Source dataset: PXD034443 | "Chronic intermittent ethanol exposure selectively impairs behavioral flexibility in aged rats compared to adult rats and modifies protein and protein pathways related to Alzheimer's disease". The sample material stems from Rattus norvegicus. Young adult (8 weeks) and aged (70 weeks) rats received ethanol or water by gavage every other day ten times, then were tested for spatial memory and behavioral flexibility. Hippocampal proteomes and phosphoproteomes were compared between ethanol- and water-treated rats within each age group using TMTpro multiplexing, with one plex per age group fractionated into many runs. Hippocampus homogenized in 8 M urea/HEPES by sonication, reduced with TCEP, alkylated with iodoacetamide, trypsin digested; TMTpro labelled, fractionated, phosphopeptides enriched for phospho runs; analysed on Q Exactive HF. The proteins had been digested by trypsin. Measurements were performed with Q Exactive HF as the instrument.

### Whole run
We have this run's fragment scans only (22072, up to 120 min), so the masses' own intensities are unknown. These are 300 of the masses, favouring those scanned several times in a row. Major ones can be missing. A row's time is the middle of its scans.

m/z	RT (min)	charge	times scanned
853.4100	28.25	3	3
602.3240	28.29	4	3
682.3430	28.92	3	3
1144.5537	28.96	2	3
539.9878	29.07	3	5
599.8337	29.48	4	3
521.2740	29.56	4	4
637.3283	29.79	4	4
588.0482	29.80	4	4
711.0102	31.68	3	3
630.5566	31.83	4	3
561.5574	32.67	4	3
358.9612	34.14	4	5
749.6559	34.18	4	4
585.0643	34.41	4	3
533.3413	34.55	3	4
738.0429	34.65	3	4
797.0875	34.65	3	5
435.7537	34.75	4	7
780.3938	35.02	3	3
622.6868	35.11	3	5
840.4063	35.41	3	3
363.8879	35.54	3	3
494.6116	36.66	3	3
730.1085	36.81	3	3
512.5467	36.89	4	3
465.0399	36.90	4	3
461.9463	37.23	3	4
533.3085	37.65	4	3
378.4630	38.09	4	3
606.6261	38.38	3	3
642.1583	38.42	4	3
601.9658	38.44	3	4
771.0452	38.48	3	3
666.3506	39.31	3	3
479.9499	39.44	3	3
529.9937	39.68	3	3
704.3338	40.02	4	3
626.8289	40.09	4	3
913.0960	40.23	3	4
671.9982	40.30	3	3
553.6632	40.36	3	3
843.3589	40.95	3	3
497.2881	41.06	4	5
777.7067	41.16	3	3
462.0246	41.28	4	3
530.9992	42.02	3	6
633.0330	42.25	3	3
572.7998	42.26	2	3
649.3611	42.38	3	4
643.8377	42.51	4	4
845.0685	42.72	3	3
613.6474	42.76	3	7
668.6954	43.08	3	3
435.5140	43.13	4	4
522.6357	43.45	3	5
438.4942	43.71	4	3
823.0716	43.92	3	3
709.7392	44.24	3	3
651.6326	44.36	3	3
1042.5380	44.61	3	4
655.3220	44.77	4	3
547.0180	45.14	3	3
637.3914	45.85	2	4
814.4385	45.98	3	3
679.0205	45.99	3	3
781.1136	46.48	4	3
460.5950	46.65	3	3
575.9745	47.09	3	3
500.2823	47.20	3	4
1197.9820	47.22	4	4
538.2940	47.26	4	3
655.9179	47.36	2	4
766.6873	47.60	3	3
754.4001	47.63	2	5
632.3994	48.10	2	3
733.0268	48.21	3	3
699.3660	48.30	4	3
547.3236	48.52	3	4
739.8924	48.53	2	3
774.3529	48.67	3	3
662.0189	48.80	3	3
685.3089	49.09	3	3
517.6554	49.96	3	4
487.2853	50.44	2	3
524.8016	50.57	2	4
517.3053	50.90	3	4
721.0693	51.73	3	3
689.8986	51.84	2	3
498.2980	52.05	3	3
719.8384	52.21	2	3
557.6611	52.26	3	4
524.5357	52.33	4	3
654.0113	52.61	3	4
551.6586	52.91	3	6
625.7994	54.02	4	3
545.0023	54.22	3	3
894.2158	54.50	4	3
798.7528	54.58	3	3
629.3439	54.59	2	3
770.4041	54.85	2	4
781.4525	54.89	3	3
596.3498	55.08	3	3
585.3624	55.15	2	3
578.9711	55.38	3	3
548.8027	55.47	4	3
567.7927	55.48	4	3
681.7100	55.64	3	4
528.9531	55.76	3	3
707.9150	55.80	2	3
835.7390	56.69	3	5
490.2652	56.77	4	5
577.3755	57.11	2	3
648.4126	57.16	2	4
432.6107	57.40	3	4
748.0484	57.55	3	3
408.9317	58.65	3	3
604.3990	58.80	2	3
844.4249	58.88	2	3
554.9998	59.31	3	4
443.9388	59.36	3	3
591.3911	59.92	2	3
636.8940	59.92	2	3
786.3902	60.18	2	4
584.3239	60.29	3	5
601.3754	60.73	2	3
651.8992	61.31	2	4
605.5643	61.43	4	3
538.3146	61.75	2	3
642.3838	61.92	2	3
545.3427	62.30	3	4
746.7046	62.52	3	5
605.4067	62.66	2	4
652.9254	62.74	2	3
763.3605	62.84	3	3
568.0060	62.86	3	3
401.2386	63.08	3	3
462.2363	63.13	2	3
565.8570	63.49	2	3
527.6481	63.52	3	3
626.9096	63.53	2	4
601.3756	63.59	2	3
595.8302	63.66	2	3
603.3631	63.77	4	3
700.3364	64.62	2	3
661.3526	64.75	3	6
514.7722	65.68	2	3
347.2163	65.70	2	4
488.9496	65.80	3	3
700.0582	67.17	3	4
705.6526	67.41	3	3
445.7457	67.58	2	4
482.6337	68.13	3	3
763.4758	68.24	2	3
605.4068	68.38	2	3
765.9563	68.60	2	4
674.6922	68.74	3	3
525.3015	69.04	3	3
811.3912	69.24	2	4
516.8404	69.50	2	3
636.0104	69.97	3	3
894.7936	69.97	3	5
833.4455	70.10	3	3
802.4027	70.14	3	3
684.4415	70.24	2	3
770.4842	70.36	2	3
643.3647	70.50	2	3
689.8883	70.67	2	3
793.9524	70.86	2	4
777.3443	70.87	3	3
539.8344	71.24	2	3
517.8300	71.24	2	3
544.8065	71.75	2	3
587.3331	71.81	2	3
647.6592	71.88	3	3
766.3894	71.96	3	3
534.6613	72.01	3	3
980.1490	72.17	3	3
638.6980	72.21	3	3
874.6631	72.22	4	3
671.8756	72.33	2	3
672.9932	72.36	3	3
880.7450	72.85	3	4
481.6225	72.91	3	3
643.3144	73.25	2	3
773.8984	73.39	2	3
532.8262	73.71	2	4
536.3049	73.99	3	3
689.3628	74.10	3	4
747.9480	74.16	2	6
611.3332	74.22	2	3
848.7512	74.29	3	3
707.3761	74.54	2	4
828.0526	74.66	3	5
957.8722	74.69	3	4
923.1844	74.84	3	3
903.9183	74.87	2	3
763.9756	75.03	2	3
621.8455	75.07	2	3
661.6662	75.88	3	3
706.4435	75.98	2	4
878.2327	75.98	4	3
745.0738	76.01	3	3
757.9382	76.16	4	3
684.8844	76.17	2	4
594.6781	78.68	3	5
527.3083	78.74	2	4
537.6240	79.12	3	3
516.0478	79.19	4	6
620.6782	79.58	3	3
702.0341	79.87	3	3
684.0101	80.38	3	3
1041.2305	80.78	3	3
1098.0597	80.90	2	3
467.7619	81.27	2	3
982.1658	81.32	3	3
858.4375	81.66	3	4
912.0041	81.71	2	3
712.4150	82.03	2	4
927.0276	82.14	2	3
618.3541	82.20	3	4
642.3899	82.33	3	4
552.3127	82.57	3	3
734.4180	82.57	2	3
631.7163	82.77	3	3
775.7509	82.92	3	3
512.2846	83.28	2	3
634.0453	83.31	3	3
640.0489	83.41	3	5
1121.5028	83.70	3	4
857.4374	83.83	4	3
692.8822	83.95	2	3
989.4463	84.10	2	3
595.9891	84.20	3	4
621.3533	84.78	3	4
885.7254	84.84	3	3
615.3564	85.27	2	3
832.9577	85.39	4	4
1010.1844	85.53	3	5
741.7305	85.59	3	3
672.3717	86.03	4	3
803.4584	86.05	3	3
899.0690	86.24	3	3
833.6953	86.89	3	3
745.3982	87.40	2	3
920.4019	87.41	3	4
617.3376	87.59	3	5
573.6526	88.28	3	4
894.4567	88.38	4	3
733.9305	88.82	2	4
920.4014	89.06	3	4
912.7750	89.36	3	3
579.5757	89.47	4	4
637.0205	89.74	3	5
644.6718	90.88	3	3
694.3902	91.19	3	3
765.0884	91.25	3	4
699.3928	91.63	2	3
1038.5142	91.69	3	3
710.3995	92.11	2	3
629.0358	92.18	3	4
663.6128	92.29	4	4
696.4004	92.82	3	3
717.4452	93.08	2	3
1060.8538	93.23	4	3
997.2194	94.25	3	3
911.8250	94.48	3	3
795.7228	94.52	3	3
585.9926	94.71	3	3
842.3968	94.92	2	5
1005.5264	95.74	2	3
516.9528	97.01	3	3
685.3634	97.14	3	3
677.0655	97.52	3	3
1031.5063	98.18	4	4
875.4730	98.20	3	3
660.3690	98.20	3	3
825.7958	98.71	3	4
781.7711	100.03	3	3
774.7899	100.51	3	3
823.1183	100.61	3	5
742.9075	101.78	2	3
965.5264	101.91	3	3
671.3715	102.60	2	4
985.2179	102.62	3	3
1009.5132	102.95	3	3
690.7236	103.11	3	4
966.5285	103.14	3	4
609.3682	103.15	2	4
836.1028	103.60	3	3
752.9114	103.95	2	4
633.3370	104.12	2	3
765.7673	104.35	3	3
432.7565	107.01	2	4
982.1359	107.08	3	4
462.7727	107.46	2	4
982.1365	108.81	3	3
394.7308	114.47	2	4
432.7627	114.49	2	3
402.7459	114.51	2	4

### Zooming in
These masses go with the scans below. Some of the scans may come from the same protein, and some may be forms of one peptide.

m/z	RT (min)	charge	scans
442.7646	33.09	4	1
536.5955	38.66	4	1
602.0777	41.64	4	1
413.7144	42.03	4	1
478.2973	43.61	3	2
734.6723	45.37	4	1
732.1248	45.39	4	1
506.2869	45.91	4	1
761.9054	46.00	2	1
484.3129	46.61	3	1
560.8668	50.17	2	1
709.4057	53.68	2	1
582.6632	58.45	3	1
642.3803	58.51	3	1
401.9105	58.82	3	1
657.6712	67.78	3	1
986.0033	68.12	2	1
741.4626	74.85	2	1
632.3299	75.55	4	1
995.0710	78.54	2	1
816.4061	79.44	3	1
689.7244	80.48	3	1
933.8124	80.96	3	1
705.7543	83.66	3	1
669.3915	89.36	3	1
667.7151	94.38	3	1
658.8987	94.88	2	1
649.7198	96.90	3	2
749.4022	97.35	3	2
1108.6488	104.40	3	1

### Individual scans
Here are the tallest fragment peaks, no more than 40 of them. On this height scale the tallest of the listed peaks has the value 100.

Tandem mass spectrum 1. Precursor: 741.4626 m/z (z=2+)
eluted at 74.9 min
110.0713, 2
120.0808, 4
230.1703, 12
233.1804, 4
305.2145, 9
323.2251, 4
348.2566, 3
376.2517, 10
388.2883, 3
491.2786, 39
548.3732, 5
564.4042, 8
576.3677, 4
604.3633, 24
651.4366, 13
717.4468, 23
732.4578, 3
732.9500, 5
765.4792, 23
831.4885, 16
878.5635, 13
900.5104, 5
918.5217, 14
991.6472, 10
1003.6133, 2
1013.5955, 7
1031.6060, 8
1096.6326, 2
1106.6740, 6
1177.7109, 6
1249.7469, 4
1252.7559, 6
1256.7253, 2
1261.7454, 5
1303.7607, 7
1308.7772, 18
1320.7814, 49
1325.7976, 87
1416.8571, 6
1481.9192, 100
ID: (tmtpro)-ADIINSLK(tmtpro) - very strong
From: Damage-control phosphatase ARMT1 (Armt1, Q6AYT5)
Assigned peaks:
y2	564.40
y3	651.44
y4	765.48
y5	878.56
y6	991.65
y7	1106.67
b1	376.25
b2	491.28
b3	604.36
b4	717.45
b5	831.49
b6	918.52
b7	1031.61
b6-18	900.51
b7-18	1013.60
a1	348.26
a3	576.37
a7	1003.61
precursor-18(2+)	732.46
precursor-17(2+)	732.95
precursor	1481.92
intact tag	305.21

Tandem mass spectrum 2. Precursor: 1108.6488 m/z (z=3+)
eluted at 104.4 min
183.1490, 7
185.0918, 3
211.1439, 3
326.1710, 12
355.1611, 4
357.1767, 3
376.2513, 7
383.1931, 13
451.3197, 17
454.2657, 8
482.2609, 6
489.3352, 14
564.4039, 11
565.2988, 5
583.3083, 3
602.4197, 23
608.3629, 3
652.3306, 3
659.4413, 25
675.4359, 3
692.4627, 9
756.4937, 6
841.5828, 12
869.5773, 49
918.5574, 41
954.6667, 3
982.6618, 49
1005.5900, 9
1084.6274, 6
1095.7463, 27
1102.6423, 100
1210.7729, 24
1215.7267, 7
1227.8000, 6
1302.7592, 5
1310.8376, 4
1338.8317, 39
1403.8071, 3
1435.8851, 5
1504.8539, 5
ID: (tmtpro)-AILGPILLDQPLDGVTTSLPSPEQLK(tmtpro) - very strong
From: 1-phosphatidylinositol 4,5-bisphosphate phosphodiesterase delta-1 (Plcd1, P10688)
Assigned peaks:
y1	451.32
y2	564.40
y3	692.46
y5	918.56
y6	1005.59
y7	1102.64
y8	1215.73
y8(2+)	608.36
y9	1302.76
y10	1403.81
y11	1504.85
b1	376.25
b2	489.34
b3	602.42
b4	659.44
b5	756.49
b6	869.58
b7	982.66
b8	1095.75
b9	1210.77
b10	1338.83
b11	1435.89
y3-17	675.44
y7-18	1084.63
a6	841.58
a7	954.67
a10	1310.84
int. PI-28	183.15
int. PS	185.09
int. PI	211.14
int. PLD	326.17
int. PEQ	355.16
int. LDQ	357.18
int. PLDG	383.19
int. PLDGV	482.26
int. PLDGVT	583.31
int. PSPEQL	652.33

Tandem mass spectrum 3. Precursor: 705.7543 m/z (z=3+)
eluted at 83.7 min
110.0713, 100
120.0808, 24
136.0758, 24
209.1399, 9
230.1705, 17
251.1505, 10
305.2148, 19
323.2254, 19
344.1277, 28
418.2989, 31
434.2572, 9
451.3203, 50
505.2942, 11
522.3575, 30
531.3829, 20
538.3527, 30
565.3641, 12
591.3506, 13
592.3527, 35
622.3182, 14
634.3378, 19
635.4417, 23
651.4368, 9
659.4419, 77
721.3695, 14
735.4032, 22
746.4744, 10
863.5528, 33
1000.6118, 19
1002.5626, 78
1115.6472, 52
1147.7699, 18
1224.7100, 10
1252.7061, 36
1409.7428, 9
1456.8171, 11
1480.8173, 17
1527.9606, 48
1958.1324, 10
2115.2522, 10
ID: (tmtpro)-ILQPMDIHVELAK(tmtpro) - very strong
From: Vacuolar protein sorting 13 homolog C (Vps13c, A0A8I5ZMR7)
Assigned peaks:
y1	451.32
y2	522.36
y3	635.44
y5	863.55
y6	1000.61
y10	1456.82
b1	418.30
b2	531.38
b3	659.44
b6	1002.56
b7	1115.65
b8	1252.71
b10	1480.82
y4-18	746.47
a8	1224.71
precursor	2115.25
int. IH	251.15
int. PMD	344.13
imm(H)	110.07
intact tag	305.21

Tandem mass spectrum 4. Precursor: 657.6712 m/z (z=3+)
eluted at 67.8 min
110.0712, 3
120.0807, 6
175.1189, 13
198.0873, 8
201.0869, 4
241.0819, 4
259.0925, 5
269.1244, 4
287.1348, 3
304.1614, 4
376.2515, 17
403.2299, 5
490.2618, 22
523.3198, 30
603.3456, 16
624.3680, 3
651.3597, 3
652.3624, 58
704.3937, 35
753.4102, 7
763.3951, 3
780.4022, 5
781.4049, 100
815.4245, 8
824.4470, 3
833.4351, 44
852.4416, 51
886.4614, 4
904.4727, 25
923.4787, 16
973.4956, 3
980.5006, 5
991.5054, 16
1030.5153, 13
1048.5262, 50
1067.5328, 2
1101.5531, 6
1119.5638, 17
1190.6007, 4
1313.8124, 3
ID: (tmtpro)-AFEEAAGSAETLSVER - very strong
From: 1-phosphatidylinositol 4,5-bisphosphate phosphodiesterase delta-1 (Plcd1, P10688)
Assigned peaks:
y1	175.12
y2	304.16
y3	403.23
y4	490.26
y5	603.35
y6	704.39
y7	833.44
y8	904.47
y9	991.51
y10	1048.53
y11	1119.56
y12	1190.60
b1	376.25
b2	523.32
b3	652.36
b4	781.40
b5	852.44
b6	923.48
b7	980.50
b8	1067.53
y2-17	287.13
y7-18	815.42
y8-18	886.46
y9-18	973.50
y10-18	1030.52
y11-18	1101.55
b4-18	763.40
a3	624.37
a4	753.41
a5	824.45
int. EA	201.09
int. EE-18	241.08
int. EE	259.09
imm(F)	120.08

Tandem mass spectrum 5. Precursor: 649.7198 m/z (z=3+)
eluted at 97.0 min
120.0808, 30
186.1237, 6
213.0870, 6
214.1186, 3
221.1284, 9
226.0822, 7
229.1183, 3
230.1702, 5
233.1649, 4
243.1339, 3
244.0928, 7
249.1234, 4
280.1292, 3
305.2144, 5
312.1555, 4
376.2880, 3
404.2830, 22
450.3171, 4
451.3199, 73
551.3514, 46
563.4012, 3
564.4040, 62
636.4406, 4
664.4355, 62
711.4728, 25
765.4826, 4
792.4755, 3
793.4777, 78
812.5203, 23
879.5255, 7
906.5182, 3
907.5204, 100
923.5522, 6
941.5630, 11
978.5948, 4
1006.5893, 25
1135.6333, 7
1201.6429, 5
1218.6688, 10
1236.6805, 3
ID: (tmtpro)-VFLENVETFIK(tmtpro) - very strong
From: Elongator complex protein 1 (Elp1, Q8VHU4)
Assigned peaks:
y1	451.32
y2	564.40
y3	711.47
y4	812.52
y5	941.56
b1	404.28
b2	551.35
b3	664.44
b4	793.48
b5	907.52
b6	1006.59
b7	1135.63
b8	1236.68
y5-18	923.55
b8-18	1218.67
a1	376.29
a3	636.44
a4	765.48
a5	879.53
a6	978.59
int. NV-28	186.12
int. NV	214.12
int. TF-28	221.13
int. EN-18	226.08
int. VE	229.12
int. LE	243.13
int. EN	244.09
int. TF	249.12
imm(F)	120.08
intact tag	305.21

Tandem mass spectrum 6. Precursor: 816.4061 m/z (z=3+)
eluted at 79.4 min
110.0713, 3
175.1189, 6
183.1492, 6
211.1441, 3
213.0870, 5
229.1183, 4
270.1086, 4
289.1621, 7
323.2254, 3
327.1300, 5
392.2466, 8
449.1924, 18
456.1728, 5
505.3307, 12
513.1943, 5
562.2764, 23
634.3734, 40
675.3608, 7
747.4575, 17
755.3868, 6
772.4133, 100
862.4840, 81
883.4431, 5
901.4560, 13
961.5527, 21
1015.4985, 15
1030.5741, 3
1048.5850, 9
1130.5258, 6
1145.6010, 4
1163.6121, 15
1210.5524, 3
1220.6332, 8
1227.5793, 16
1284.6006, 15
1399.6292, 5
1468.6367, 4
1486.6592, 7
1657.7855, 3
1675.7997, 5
ID: (tmtpro)-SIELDVSDGPDNEPILC(cam)NR - very strong
From: Inactive phospholipase C-like protein 1 (Plcl1, Q62688)
Assigned peaks:
y1	175.12
y2	289.16
y3	449.19
y4	562.28
y5	675.36
y6	772.41
y7	901.46
y8	1015.50
y9	1130.53
y10	1227.58
y11	1284.60
y12	1399.63
y13	1486.66
b1	392.25
b2	505.33
b3	634.37
b4	747.46
b5	862.48
b6	961.55
b7	1048.59
b8	1163.61
b9	1220.63
b13	1675.80
y6-17	755.39
y7-18	883.44
y10-17	1210.55
y13-18	1468.64
b7-18	1030.57
b8-18	1145.60
b13-18	1657.79
int. PI-28	183.15
int. PI	211.14
int. PD	213.09
int. LD	229.12
int. DGP	270.11
int. PDN	327.13
int. PDNE	456.17

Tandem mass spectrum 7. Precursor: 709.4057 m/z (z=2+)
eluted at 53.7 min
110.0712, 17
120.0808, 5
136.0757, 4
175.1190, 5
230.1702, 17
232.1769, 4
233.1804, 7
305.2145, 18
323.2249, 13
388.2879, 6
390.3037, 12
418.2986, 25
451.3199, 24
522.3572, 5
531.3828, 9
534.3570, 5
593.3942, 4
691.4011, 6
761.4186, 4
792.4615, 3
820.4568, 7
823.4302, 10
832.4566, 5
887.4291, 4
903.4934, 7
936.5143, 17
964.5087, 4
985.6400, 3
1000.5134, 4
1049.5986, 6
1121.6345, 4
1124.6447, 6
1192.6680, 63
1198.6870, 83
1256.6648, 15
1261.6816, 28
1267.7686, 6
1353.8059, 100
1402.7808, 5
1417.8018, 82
ID: (tmtpro)-IMEM(ox)AAK(tmtpro) - weak; (tmtpro)-IM(ox)EMAAK(tmtpro) - weak
Too few site-determining ions to place the modification firmly.
From: 4-trimethylaminobutyraldehyde dehydrogenase (Aldh9a1, Q9JLJ3)
Assigned peaks for the first candidate:
y1	451.32
y2	522.36
y3	593.39
y6	1000.51
b1	418.30
y6-64	936.51
b4-64	761.42
b5-64	832.46
b6-64	903.49
a1	390.30
precursor	1417.80
intact tag	305.21

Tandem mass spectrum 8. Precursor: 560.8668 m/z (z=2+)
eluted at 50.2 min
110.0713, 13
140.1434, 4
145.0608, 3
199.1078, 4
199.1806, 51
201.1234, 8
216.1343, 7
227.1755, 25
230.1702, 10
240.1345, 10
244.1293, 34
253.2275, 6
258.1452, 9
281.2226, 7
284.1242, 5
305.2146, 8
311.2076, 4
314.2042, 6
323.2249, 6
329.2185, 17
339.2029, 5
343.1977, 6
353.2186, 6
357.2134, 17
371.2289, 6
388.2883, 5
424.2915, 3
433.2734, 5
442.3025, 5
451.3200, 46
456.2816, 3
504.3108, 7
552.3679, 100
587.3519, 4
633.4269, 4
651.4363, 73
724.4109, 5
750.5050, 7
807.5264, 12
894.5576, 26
ID: ILSGVVTK(tmtpro) - very strong
From: Small ribosomal subunit protein uS17 (Rps11, P62282)
Assigned peaks:
y1	451.32
y2	552.37
y3	651.44
y4	750.51
y5	807.53
y6	894.56
b2	227.18
b3	314.20
b4	371.23
y3-18	633.43
b4-18	353.22
a2	199.18
int. SG	145.06
int. LS	201.12
int. LSG-18	240.13
int. SGV	244.13
int. LSG	258.15
int. SGVV	343.20
int. LSGV	357.21
intact tag	305.21

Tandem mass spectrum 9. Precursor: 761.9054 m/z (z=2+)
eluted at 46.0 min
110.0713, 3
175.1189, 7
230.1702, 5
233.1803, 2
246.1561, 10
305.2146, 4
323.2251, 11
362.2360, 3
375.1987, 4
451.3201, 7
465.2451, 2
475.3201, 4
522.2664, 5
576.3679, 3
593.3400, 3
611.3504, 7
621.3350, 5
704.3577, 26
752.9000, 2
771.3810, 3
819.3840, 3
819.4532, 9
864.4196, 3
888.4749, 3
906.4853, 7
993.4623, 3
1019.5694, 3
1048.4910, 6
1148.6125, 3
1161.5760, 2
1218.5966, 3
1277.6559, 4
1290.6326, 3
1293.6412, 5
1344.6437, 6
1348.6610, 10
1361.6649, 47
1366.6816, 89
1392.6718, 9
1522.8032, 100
ID: (tmtpro)-GITQDSIEEAR - very strong
From: Protein phosphatase 1 regulatory subunit 16A (Ppp1r16a, A6HSC4)
Assigned peaks:
y1	175.12
y2	246.16
y3	375.20
y6	704.36
y7	819.38
y9	1048.49
y10	1161.58
b1	362.24
b2	475.32
b3	576.37
b5	819.45
b6	906.49
b7	1019.57
b8	1148.61
b9	1277.66
b6-18	888.47
precursor-18(2+)	752.90
precursor	1522.80
intact tag	305.21

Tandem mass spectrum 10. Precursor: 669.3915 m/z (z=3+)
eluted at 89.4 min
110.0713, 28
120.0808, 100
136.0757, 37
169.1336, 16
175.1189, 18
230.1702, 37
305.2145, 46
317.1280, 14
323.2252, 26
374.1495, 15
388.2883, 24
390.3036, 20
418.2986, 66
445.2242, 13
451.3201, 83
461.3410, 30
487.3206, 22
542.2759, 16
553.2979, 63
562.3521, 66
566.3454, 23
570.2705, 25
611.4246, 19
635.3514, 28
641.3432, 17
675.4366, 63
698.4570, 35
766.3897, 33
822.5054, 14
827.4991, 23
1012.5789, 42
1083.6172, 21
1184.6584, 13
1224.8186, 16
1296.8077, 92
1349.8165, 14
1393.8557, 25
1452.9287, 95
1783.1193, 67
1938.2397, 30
ID: (tmtpro)-SVAIFTAGQESPIILR - very strong
From: E3 ubiquitin-protein ligase UBR5 (Ubr5, Q62671)
Assigned peaks:
y1	175.12
y5	611.42
y6	698.46
y7	827.50
y9	1012.58
y10	1083.62
y11	1184.66
b3	562.35
b4	675.44
b5	822.51
imm(F)	120.08
intact tag	305.21

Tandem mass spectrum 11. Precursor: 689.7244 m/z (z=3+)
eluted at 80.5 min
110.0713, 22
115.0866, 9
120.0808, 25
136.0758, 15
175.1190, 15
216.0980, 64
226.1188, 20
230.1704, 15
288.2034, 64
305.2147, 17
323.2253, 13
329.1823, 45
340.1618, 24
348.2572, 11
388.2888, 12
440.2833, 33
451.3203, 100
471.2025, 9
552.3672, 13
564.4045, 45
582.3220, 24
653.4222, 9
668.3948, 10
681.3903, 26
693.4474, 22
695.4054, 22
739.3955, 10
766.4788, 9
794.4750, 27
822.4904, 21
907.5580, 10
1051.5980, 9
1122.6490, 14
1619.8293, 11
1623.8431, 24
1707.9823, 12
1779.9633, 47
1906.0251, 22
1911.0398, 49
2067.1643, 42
ID: (tmtpro)-TVYVSMIALERPDLR - weak
From: 26S proteasome non-ATPase regulatory subunit 6 (Psmd6, Q6PCT9), if the peptide is right
Assigned peaks:
y1	175.12
y2	288.20
b3	668.39
b13	1779.96
precursor	2067.16
imm(Y)	136.08
intact tag	305.21

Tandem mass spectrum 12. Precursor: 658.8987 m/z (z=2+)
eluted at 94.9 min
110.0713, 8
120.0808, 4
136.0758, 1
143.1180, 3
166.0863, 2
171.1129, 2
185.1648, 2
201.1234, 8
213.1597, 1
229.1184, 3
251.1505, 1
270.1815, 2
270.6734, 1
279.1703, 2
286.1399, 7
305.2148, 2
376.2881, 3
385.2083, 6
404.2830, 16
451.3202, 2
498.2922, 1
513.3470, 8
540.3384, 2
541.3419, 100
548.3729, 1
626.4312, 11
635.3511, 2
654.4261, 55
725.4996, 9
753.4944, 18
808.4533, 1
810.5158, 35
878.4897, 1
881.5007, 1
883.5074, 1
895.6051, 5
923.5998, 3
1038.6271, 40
ID: (tmtpro)-VHLVGIDIF - very strong
From: Eukaryotic translation initiation factor 5A-1 (Eif5a, Q3T1J1)
Assigned peaks:
y1	166.09
y2	279.17
b1	404.28
b2	541.34
b3	654.43
b4	753.49
b5	810.52
b6	923.60
b7	1038.63
a1	376.29
a2	513.35
a3	626.43
a4	725.50
a6	895.61
int. GI-28	143.12
int. GI	171.11
int. LV-28	185.16
int. ID-28	201.12
int. LV	213.16
int. ID	229.12
int. HL	251.15
int. LVG	270.18
int. GID	286.14
int. VGID	385.21
imm(H)	110.07
imm(F)	120.08
intact tag	305.21

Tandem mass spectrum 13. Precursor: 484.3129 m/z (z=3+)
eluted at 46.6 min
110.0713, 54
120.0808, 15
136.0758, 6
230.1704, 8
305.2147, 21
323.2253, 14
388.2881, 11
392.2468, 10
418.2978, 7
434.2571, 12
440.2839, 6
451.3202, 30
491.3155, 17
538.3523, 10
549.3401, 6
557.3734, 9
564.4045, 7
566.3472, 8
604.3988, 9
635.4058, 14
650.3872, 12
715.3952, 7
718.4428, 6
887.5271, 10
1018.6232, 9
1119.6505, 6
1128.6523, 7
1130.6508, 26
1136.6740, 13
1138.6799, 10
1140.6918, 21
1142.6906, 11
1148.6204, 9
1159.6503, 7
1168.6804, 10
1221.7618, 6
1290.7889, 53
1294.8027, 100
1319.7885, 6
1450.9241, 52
ID: (tmtpro)-RLPSELK(tmtpro) - moderate; (tmtpro)-LRLEPSK(tmtpro) - very weak
Different peptides fit this precursor.
From: RNA polymerase III subunit GL (Polr3gl, A0ABK0LKL7), if the peptide is right
Assigned peaks for the first candidate:
y1	451.32
y2	564.40
b5	887.53
b2-17	557.37
precursor	1450.92
intact tag	305.21

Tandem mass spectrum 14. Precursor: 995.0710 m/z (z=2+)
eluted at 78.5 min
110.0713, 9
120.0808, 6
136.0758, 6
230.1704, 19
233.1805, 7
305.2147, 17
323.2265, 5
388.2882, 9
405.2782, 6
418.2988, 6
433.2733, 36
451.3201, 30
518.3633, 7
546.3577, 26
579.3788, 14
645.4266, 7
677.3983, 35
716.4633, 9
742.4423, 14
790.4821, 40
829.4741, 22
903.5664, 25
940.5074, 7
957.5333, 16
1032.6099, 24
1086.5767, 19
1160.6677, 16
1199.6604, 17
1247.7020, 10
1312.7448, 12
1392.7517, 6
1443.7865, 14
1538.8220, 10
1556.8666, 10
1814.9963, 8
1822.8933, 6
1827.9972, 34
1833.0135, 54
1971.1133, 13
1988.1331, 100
ID: (tmtpro)-QIMLLEQSYQK(tmtpro) - very strong
From: Vacuolar protein sorting 13 homolog C (Vps13c, A0A8I5ZMR7)
Assigned peaks:
y1	451.32
y2	579.38
y3	742.44
y4	829.47
y5	957.53
y6	1086.58
y7	1199.66
y8	1312.74
y9	1443.79
y10	1556.87
b1	433.27
b2	546.36
b3	677.40
b4	790.48
b5	903.57
b6	1032.61
b7	1160.67
b8	1247.70
b10	1538.82
y5-17	940.51
b9-18	1392.75
a1	405.28
a2	518.36
imm(Y)	136.08
intact tag	305.21

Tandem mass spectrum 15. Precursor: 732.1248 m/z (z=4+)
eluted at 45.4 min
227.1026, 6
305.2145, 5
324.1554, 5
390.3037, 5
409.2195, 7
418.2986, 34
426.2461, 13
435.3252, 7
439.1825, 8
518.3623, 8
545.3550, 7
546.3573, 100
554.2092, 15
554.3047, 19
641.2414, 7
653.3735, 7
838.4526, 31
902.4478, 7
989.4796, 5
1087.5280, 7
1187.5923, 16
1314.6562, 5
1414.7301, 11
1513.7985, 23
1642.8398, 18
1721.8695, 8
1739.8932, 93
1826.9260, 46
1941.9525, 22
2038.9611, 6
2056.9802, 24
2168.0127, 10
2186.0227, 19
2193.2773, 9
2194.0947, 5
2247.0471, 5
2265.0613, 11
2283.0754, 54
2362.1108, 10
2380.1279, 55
ID: (tmtpro)-LQPPEDDSPEVARPHN(deam)GQVGAPPGR - strong
From: Protein phosphatase 1 regulatory subunit 16A (Ppp1r16a, A6HSC4)
Assigned peaks:
y4	426.25
y6	554.30
y7	653.37
y9	838.45
y12	1187.59
y14	1414.73
y15	1513.80
y16	1642.84
y17	1739.89
y18	1826.93
y19	1941.95
y20	2056.98
y21	2186.02
y22	2283.08
y23	2380.13
b1	418.30
b2	546.36
y4-17	409.22
y20-18	2038.96
y21-18	2168.01
y22-18	2265.06
y23-18	2362.11
b13-17	1721.87
a1	390.30
a2	518.36
int. PE	227.10
int. PPE	324.16
int. PPED	439.18
int. PPEDD	554.21
int. PPEDDS	641.24
intact tag	305.21

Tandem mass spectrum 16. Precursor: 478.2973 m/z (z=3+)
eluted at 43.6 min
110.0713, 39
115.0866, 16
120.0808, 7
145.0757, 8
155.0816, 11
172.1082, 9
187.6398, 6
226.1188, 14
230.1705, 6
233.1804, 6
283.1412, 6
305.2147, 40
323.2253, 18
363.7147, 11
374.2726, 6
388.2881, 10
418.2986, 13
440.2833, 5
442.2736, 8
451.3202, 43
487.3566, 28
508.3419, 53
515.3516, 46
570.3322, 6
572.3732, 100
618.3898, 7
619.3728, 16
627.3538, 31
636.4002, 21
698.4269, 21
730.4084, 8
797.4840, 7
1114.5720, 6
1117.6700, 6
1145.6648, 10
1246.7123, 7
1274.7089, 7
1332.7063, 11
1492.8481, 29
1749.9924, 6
ID: (tmtpro)-PIGPQQGK(tmtpro) - very strong
From: Monocarboxylate transporter 1 (Slc16a1, P53987)
Assigned peaks:
y1	451.32
y2	508.34
y3	636.40
b2	515.35
b3	572.37
b5	797.48
y3-18	618.39
y3-17	619.37
a1	374.27
a2	487.36
int. GP	155.08
int. PQ	226.12
int. GPQ	283.14
intact tag	305.21

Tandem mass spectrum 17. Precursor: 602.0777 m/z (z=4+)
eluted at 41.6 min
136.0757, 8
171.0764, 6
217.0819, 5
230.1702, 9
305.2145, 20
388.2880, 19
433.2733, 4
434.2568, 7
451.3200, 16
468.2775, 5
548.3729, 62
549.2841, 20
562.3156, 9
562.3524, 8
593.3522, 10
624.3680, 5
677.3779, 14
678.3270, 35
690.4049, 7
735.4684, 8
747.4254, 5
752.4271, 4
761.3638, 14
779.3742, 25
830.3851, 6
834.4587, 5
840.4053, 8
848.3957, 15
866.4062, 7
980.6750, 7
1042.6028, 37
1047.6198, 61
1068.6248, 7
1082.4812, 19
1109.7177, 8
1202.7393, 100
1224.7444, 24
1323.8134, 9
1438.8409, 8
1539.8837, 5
ID: (tmtpro)-EDETSTDVDEK(tmtpro)PK(tmtpro) - very strong
From: Monocarboxylate transporter 1 (Slc16a1, P53987)
Assigned peaks:
y1	451.32
y2	548.37
y3	980.68
y4	1109.72
y5	1224.74
y6	1323.81
y7	1438.84
y8	1539.88
b1	434.26
b2	549.28
b3	678.33
b4	779.37
b5	866.41
b7	1082.48
b4-18	761.36
b5-18	848.40
int. TD	217.08
int. EK(tmtpro)	562.35
int. DEK(tmtpro)	677.38
intact tag	305.21

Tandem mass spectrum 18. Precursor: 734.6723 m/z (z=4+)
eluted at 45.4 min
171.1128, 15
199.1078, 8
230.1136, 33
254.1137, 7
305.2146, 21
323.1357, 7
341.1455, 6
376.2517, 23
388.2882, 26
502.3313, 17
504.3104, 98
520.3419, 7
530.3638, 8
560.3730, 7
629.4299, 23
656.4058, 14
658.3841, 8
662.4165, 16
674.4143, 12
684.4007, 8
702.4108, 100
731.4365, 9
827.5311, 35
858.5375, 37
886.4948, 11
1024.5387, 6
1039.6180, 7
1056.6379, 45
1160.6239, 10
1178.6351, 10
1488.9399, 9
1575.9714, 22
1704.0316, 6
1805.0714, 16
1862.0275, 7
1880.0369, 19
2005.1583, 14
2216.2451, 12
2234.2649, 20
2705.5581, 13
ID: (tmtpro)-AQPTPSSSATQSK(tmtpro)PTPVK(tmtpro)PN - very strong
From: WD repeat-containing protein 5 (Wdr5, Q498M4)
Assigned peaks:
y2	230.11
y3	662.42
y5	858.54
y7	1056.64
y8	1488.94
y9	1575.97
y10	1704.03
y11	1805.07
y16	2234.26
b1	376.25
b2	504.31
b4	702.41
b6	886.49
b13	1880.04
y7-17	1039.62
y16-18	2216.25
b4-18	684.40
b13-18	1862.03
a4	674.41
int. PT-28	171.11
int. PT	199.11
int. SK(tmtpro)-18	502.33
int. SK(tmtpro)	520.34
int. K(tmtpro)P	530.36
int. PVK(tmtpro)	629.43
int. PTPVK(tmtpro)	827.53
intact tag	305.21

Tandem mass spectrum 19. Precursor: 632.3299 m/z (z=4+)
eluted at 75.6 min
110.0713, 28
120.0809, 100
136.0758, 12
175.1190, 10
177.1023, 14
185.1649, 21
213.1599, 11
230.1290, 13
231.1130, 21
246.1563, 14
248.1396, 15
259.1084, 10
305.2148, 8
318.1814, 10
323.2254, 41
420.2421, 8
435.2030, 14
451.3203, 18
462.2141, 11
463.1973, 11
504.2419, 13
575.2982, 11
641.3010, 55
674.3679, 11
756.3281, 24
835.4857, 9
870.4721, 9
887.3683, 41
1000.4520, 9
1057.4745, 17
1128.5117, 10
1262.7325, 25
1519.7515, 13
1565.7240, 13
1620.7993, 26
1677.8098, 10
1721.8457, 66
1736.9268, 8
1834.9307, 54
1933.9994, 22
ID: (tmtpro)-QFGFIVLTTSAGIMDHEEAR - strong
From: Small ribosomal subunit protein uS8 (Rps15a, P62246)
Assigned peaks:
y1	175.12
y2	246.16
y4	504.24
y5	641.30
y6	756.33
y7	887.37
y8	1000.45
y9	1057.47
y10	1128.51
int. GFI	318.18
imm(H)	110.07
imm(F)	120.08
intact tag	305.21

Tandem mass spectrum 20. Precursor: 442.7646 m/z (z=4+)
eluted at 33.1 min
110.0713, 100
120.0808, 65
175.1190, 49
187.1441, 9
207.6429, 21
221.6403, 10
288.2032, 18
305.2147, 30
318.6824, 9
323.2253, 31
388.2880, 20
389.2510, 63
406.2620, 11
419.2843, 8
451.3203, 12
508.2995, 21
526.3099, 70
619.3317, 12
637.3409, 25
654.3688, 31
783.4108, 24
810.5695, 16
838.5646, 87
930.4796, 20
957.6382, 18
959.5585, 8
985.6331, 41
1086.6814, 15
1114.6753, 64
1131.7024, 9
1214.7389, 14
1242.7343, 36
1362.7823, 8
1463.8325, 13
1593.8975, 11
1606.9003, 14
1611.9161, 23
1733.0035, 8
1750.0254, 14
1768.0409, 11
ID: (tmtpro)-TK(tmtpro)FEQHTIR - very strong
From: Mitofusin-1 (Mfn1, Q8R4Z9)
Assigned peaks:
y1	175.12
y2	288.20
y3	389.25
y4	526.31
y5	654.37
y6	783.41
y7	930.48
y8	1362.78
b1	406.26
b2	838.56
b3	985.63
b4	1114.68
b5	1242.73
y4-18	508.30
y5-17	637.34
y5-18(2+)	318.68
a2	810.57
a3	957.64
a4	1086.68
a5	1214.74
precursor	1768.04
imm(H)	110.07
imm(F)	120.08
intact tag	305.21

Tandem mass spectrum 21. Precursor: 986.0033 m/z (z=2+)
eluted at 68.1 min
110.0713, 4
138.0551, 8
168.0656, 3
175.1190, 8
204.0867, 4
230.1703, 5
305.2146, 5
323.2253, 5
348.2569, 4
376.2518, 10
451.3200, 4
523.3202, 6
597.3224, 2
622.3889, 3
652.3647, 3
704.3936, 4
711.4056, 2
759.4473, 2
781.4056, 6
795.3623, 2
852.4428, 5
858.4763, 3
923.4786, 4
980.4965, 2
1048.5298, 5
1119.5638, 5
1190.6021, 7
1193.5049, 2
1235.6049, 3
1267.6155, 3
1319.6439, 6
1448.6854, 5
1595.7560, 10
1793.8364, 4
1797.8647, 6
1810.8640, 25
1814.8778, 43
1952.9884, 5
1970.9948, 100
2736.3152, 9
Same neutral mass as scan 4, in a different charge state and at about the same time. Shared peaks include scan 4's b5, b6, b7, y1, y6, y10, y11 and y12.
ID: (tmtpro)-AFEEAAGSAETLSVER - very strong
From: 1-phosphatidylinositol 4,5-bisphosphate phosphodiesterase delta-1 (Plcd1, P10688)
Assigned peaks:
y1	175.12
y6	704.39
y10	1048.53
y11	1119.56
y12	1190.60
y13	1319.64
y14	1448.69
y15	1595.76
b1	376.25
b2	523.32
b3	652.36
b4	781.41
b5	852.44
b6	923.48
b7	980.50
b10	1267.62
a1	348.26
precursor	1970.99
intact tag	305.21

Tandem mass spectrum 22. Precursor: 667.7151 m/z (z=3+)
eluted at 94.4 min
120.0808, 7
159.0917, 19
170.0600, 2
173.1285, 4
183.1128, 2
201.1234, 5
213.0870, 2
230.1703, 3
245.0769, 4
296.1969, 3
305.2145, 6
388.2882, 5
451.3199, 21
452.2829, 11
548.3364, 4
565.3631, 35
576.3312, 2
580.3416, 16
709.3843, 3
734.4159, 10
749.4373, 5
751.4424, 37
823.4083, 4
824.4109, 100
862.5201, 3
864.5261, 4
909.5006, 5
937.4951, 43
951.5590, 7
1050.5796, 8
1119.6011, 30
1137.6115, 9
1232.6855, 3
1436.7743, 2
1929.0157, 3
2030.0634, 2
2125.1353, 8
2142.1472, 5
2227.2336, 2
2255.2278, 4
ID: (tmtpro)-FQEDIISIWNK(tmtpro) - very strong
From: Eukaryotic translation initiation factor 4E type 2 (Eif4e2, A0A0U1RRU1)
Assigned peaks:
y1	451.32
y2	565.36
y3	751.44
y4	864.53
y5	951.56
b1	452.28
b2	580.34
b3	709.38
b4	824.41
b5	937.50
b6	1050.58
b7	1137.61
b9	1436.77
y2-17	548.34
y3-17	734.42
b7-18	1119.60
b8-18	1232.69
a5	909.50
int. IS-28	173.13
int. IS-18	183.11
int. IS	201.12
int. ED	245.08
imm(F)	120.08
imm(W)	159.09
intact tag	305.21

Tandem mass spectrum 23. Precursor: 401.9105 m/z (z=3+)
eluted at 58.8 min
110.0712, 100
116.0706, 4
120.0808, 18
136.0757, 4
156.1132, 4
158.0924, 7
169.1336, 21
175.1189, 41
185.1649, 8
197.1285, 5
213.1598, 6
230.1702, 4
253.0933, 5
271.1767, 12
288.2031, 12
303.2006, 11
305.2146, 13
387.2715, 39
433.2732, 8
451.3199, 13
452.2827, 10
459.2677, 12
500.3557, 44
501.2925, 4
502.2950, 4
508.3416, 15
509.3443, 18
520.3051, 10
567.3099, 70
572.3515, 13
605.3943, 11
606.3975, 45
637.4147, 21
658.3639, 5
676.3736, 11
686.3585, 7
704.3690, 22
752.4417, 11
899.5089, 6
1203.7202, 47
ID: (tmtpro)-FDHLVLR - very strong
From: Whirlin (Whrn, Q810W9)
Assigned peaks:
y1	175.12
y2	288.20
y3	387.27
y4	500.36
y5	637.41
y6	752.44
b1	452.28
b2	567.31
b3	704.37
y1-17	158.09
y2-17	271.18
b3-18	686.36
a3	676.37
precursor	1203.72
int. LV-28	185.16
int. LV	213.16
int. DH	253.09
imm(H)	110.07
imm(F)	120.08
intact tag	305.21

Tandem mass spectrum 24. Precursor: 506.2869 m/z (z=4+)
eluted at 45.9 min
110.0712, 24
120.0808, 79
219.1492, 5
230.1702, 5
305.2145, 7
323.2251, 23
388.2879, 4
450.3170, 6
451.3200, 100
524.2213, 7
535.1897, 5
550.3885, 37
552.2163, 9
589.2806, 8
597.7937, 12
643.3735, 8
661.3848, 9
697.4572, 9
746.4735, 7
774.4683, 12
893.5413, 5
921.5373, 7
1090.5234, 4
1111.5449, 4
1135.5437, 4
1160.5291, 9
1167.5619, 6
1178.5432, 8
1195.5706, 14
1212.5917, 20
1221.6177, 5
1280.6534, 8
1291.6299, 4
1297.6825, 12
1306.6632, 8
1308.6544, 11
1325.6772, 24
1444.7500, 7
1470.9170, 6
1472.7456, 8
ID: (tmtpro)-NGDQHPSATLFVK(tmtpro) - strong
From: 1-phosphatidylinositol 4,5-bisphosphate phosphodiesterase delta-1 (Plcd1, P10688)
Assigned peaks:
y1	451.32
y2	550.39
y3	697.46
b8	1111.54
b9	1212.59
b10	1325.68
b11	1472.75
b9-17	1195.57
b9-18(2+)	597.79
b10-17	1308.65
a10	1297.68
a11	1444.75
imm(H)	110.07
imm(F)	120.08
intact tag	305.21

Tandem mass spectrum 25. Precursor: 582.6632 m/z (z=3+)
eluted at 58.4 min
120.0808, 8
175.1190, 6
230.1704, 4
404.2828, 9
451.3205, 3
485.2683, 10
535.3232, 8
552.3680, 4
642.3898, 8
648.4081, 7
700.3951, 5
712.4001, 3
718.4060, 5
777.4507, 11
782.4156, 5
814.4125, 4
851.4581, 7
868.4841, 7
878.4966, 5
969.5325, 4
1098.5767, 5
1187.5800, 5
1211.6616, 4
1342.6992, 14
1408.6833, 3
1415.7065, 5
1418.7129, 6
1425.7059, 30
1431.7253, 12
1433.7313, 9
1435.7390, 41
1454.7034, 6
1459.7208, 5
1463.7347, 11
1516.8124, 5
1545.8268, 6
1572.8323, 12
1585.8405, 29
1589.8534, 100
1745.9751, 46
ID: no confident match

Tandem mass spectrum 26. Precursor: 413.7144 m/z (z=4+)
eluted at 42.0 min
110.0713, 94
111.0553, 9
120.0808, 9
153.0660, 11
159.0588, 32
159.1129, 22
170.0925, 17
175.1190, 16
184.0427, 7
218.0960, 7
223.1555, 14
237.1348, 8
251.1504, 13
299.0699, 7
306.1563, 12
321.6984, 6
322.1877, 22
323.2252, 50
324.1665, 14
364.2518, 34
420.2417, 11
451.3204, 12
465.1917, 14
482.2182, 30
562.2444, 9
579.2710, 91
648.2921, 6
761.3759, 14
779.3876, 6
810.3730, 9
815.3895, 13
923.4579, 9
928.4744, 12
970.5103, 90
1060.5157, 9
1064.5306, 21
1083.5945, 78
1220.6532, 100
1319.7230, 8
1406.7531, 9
ID: (tmtpro)-NMSVHLSPC(cam)FR - very strong
From: Small ribosomal subunit protein uS17 (Rps11, P62282)
Assigned peaks:
y1	175.12
y2	322.19
y3	482.22
y4	579.27
y6	779.39
y7(3+)	306.16
y3-17	465.19
y4-17	562.24
y5-18	648.29
y6-18	761.38
int. SVH	324.17
imm(H)	110.07
imm(F)	120.08

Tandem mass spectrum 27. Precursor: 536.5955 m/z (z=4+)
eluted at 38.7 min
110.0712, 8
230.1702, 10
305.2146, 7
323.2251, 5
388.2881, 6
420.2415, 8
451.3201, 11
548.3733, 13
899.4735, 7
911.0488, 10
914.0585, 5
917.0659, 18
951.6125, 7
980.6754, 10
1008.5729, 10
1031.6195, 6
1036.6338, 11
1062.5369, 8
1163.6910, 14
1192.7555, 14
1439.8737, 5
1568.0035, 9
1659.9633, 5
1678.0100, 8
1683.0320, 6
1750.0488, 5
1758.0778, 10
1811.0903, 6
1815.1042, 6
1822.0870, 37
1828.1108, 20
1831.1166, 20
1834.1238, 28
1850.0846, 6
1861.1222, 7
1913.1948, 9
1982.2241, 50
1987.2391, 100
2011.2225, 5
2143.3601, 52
ID: (tmtpro)-DVK(tmtpro)PDK(tmtpro)PK(tmtpro) - strong
From: Vacuolar protein sorting 13 homolog C (Vps13c, A0A8I5ZMR7)
Assigned peaks:
y1	451.32
y2	548.37
y3	980.68
y5	1192.76
b1	420.24
b3	951.61
b5	1163.69
precursor	2143.36
intact tag	305.21

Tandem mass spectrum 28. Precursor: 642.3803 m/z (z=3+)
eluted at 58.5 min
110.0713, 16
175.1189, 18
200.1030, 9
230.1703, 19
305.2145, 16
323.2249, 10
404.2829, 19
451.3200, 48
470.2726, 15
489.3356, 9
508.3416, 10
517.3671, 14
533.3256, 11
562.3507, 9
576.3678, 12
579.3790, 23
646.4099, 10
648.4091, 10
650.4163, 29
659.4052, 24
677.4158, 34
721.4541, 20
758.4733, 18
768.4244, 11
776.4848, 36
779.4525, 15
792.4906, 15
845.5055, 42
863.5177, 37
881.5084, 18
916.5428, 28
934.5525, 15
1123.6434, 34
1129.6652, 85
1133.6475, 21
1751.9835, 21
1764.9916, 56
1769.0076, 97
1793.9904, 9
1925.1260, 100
ID: (tmtpro)-ALSTVSAQAAAAQK(tmtpro) - strong
From: TATA-box binding protein associated factor 4 (Taf4, A0A0G2K849)
Assigned peaks:
y1	451.32
y2	579.38
y3	650.42
y4	721.45
y5	792.49
b2	489.34
b3	576.37
b4	677.42
b5	776.48
b6	863.52
b7	934.55
b9	1133.65
y2-17	562.35
b4-18	659.41
b5-18	758.47
b6-18	845.51
b7-18	916.54
precursor	1925.13
int. AQ	200.10
intact tag	305.21

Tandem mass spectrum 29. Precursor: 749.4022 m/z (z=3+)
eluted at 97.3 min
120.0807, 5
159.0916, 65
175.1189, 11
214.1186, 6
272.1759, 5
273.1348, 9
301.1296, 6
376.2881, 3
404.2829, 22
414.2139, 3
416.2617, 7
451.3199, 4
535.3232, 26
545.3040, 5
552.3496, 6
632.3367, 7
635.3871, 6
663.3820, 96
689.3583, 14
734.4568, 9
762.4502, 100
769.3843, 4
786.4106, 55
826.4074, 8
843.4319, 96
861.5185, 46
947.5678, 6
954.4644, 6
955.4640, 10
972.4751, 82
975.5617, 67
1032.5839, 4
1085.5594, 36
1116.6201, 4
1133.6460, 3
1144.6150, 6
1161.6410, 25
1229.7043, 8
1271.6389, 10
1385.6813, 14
ID: (tmtpro)-VMQVVNWLEGPGSEQLR - very strong
From: SEC14 domain and spectrin repeat-containing protein 1 (Sestd1, B5DFL9)
Assigned peaks:
y1	175.12
y3	416.26
y4	545.30
y5	632.34
y6	689.36
y7	786.41
y8	843.43
y9	972.48
y10	1085.56
y11	1271.64
y12	1385.68
b1	404.28
b2	535.32
b3	663.38
b4	762.45
b5	861.52
b6	975.56
b7	1161.64
y7-17	769.38
y8-17	826.41
y9-18	954.46
b7-17	1144.62
a1	376.29
a3	635.39
a4	734.46
a6	947.57
a7	1133.65
int. VN	214.12
int. NW-28	273.13
int. NW	301.13
int. NWL	414.21
imm(W)	159.09

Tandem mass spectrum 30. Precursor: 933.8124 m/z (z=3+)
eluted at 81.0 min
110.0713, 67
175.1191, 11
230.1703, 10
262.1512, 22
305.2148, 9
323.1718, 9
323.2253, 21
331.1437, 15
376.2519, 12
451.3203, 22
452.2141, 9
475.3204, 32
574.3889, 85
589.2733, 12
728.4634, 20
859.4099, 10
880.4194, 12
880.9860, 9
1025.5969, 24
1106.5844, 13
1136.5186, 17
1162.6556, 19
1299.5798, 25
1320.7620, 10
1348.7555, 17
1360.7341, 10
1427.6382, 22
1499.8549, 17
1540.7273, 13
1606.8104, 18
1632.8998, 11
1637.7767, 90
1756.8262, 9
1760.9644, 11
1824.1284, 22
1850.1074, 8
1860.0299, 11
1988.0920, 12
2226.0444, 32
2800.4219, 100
ID: (tmtpro)-AVVPGPAEHPLQYNYTFWYSR - very strong
From: Eukaryotic translation initiation factor 4E type 2 (Eif4e2, A0A0U1RRU1)
Assigned peaks:
y1	175.12
y2	262.15
y6	859.41
y8	1136.52
y9	1299.58
y10	1427.64
y11	1540.73
y12	1637.78
y18	2226.04
b1	376.25
b2	475.32
b3	574.39
b5	728.46
b8	1025.60
b9	1162.66
y13-18	1756.83
int. PGPA	323.17
int. PGPAE	452.21
int. PGPAEH	589.27
imm(H)	110.07
intact tag	305.21

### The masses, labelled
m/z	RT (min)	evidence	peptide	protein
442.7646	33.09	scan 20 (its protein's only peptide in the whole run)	(tmtpro)-TK(tmtpro)FEQHTIR	Mfn1 (rests on one peptide)
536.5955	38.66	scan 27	(tmtpro)-DVK(tmtpro)PDK(tmtpro)PK(tmtpro)	Vps13c
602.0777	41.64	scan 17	(tmtpro)-EDETSTDVDEK(tmtpro)PK(tmtpro)	Slc16a1
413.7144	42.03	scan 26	(tmtpro)-NMSVHLSPC(cam)FR	Rps11
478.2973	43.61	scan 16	(tmtpro)-PIGPQQGK(tmtpro)	Slc16a1
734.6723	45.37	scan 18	(tmtpro)-AQPTPSSSATQSK(tmtpro)PTPVK(tmtpro)PN	Wdr5
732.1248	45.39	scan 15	(tmtpro)-LQPPEDDSPEVARPHN(deam)GQVGAPPGR	Ppp1r16a
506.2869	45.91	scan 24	(tmtpro)-NGDQHPSATLFVK(tmtpro)	Plcd1
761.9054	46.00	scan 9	(tmtpro)-GITQDSIEEAR	Ppp1r16a
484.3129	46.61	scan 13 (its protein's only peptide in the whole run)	(tmtpro)-RLPSELK(tmtpro) (uncertain)	Polr3gl, if the peptide is right (rests on one peptide)
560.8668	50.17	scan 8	ILSGVVTK(tmtpro)	Rps11
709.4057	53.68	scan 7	(tmtpro)-IMEM(ox)AAK(tmtpro) (site uncertain)	Aldh9a1
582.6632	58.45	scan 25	unassigned	-
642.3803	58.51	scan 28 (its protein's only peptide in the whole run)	(tmtpro)-ALSTVSAQAAAAQK(tmtpro)	Taf4 (rests on one peptide)
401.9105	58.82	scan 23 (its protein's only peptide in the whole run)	(tmtpro)-FDHLVLR	Whrn (rests on one peptide)
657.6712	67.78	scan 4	(tmtpro)-AFEEAAGSAETLSVER	Plcd1
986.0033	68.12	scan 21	(tmtpro)-AFEEAAGSAETLSVER	Plcd1
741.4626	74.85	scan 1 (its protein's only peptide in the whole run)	(tmtpro)-ADIINSLK(tmtpro)	Armt1 (rests on one peptide)
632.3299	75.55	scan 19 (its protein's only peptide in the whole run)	(tmtpro)-QFGFIVLTTSAGIMDHEEAR	Rps15a (rests on one peptide)
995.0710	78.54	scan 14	(tmtpro)-QIMLLEQSYQK(tmtpro)	Vps13c
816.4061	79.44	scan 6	(tmtpro)-SIELDVSDGPDNEPILC(cam)NR	Plcl1
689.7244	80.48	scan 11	(tmtpro)-TVYVSMIALERPDLR (only a guess)	Psmd6, if the peptide is right
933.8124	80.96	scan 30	(tmtpro)-AVVPGPAEHPLQYNYTFWYSR	Eif4e2
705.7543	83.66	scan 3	(tmtpro)-ILQPMDIHVELAK(tmtpro)	Vps13c
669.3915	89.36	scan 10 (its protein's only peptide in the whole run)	(tmtpro)-SVAIFTAGQESPIILR	Ubr5 (rests on one peptide)
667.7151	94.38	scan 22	(tmtpro)-FQEDIISIWNK(tmtpro)	Eif4e2
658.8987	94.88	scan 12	(tmtpro)-VHLVGIDIF	Eif5a
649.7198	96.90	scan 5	(tmtpro)-VFLENVETFIK(tmtpro)	Elp1
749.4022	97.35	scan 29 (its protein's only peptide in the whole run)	(tmtpro)-VMQVVNWLEGPGSEQLR	Sestd1 (rests on one peptide)
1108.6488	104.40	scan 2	(tmtpro)-AILGPILLDQPLDGVTTSLPSPEQLK(tmtpro)	Plcd1

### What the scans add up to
- Scans 2, 4, 21 and 24: 3 peptides of 1-phosphatidylinositol 4,5-bisphosphate phosphodiesterase delta-1 (Plcd1, P10688). These scans cover residues 217-232, 407-432 and 739-751 of its 756 residues.
- Scans 3, 14 and 27: 3 peptides of Vacuolar protein sorting 13 homolog C (Vps13c, A0A8I5ZMR7). These scans cover residues 145-152, 756-768 and 3106-3116 of its 3718 residues.
- Scans 8 and 26: 2 peptides of Small ribosomal subunit protein uS17 (Rps11, P62282). These scans cover residues 72-79 and 108-118 of its 158 residues.
- Scans 9 and 15: 2 peptides of Protein phosphatase 1 regulatory subunit 16A (Ppp1r16a, A6HSC4). These scans cover residues 195-205 and 397-421 of its 525 residues.
- Scans 16 and 17: 2 peptides of Monocarboxylate transporter 1 (Slc16a1, P53987). These scans cover residues 197-204 and 456-468 of its 494 residues.
- Scans 22 and 30: 2 peptides of Eukaryotic translation initiation factor 4E type 2 (Eif4e2, A0A0U1RRU1). These scans cover residues 46-66 and 175-185 of its 259 residues.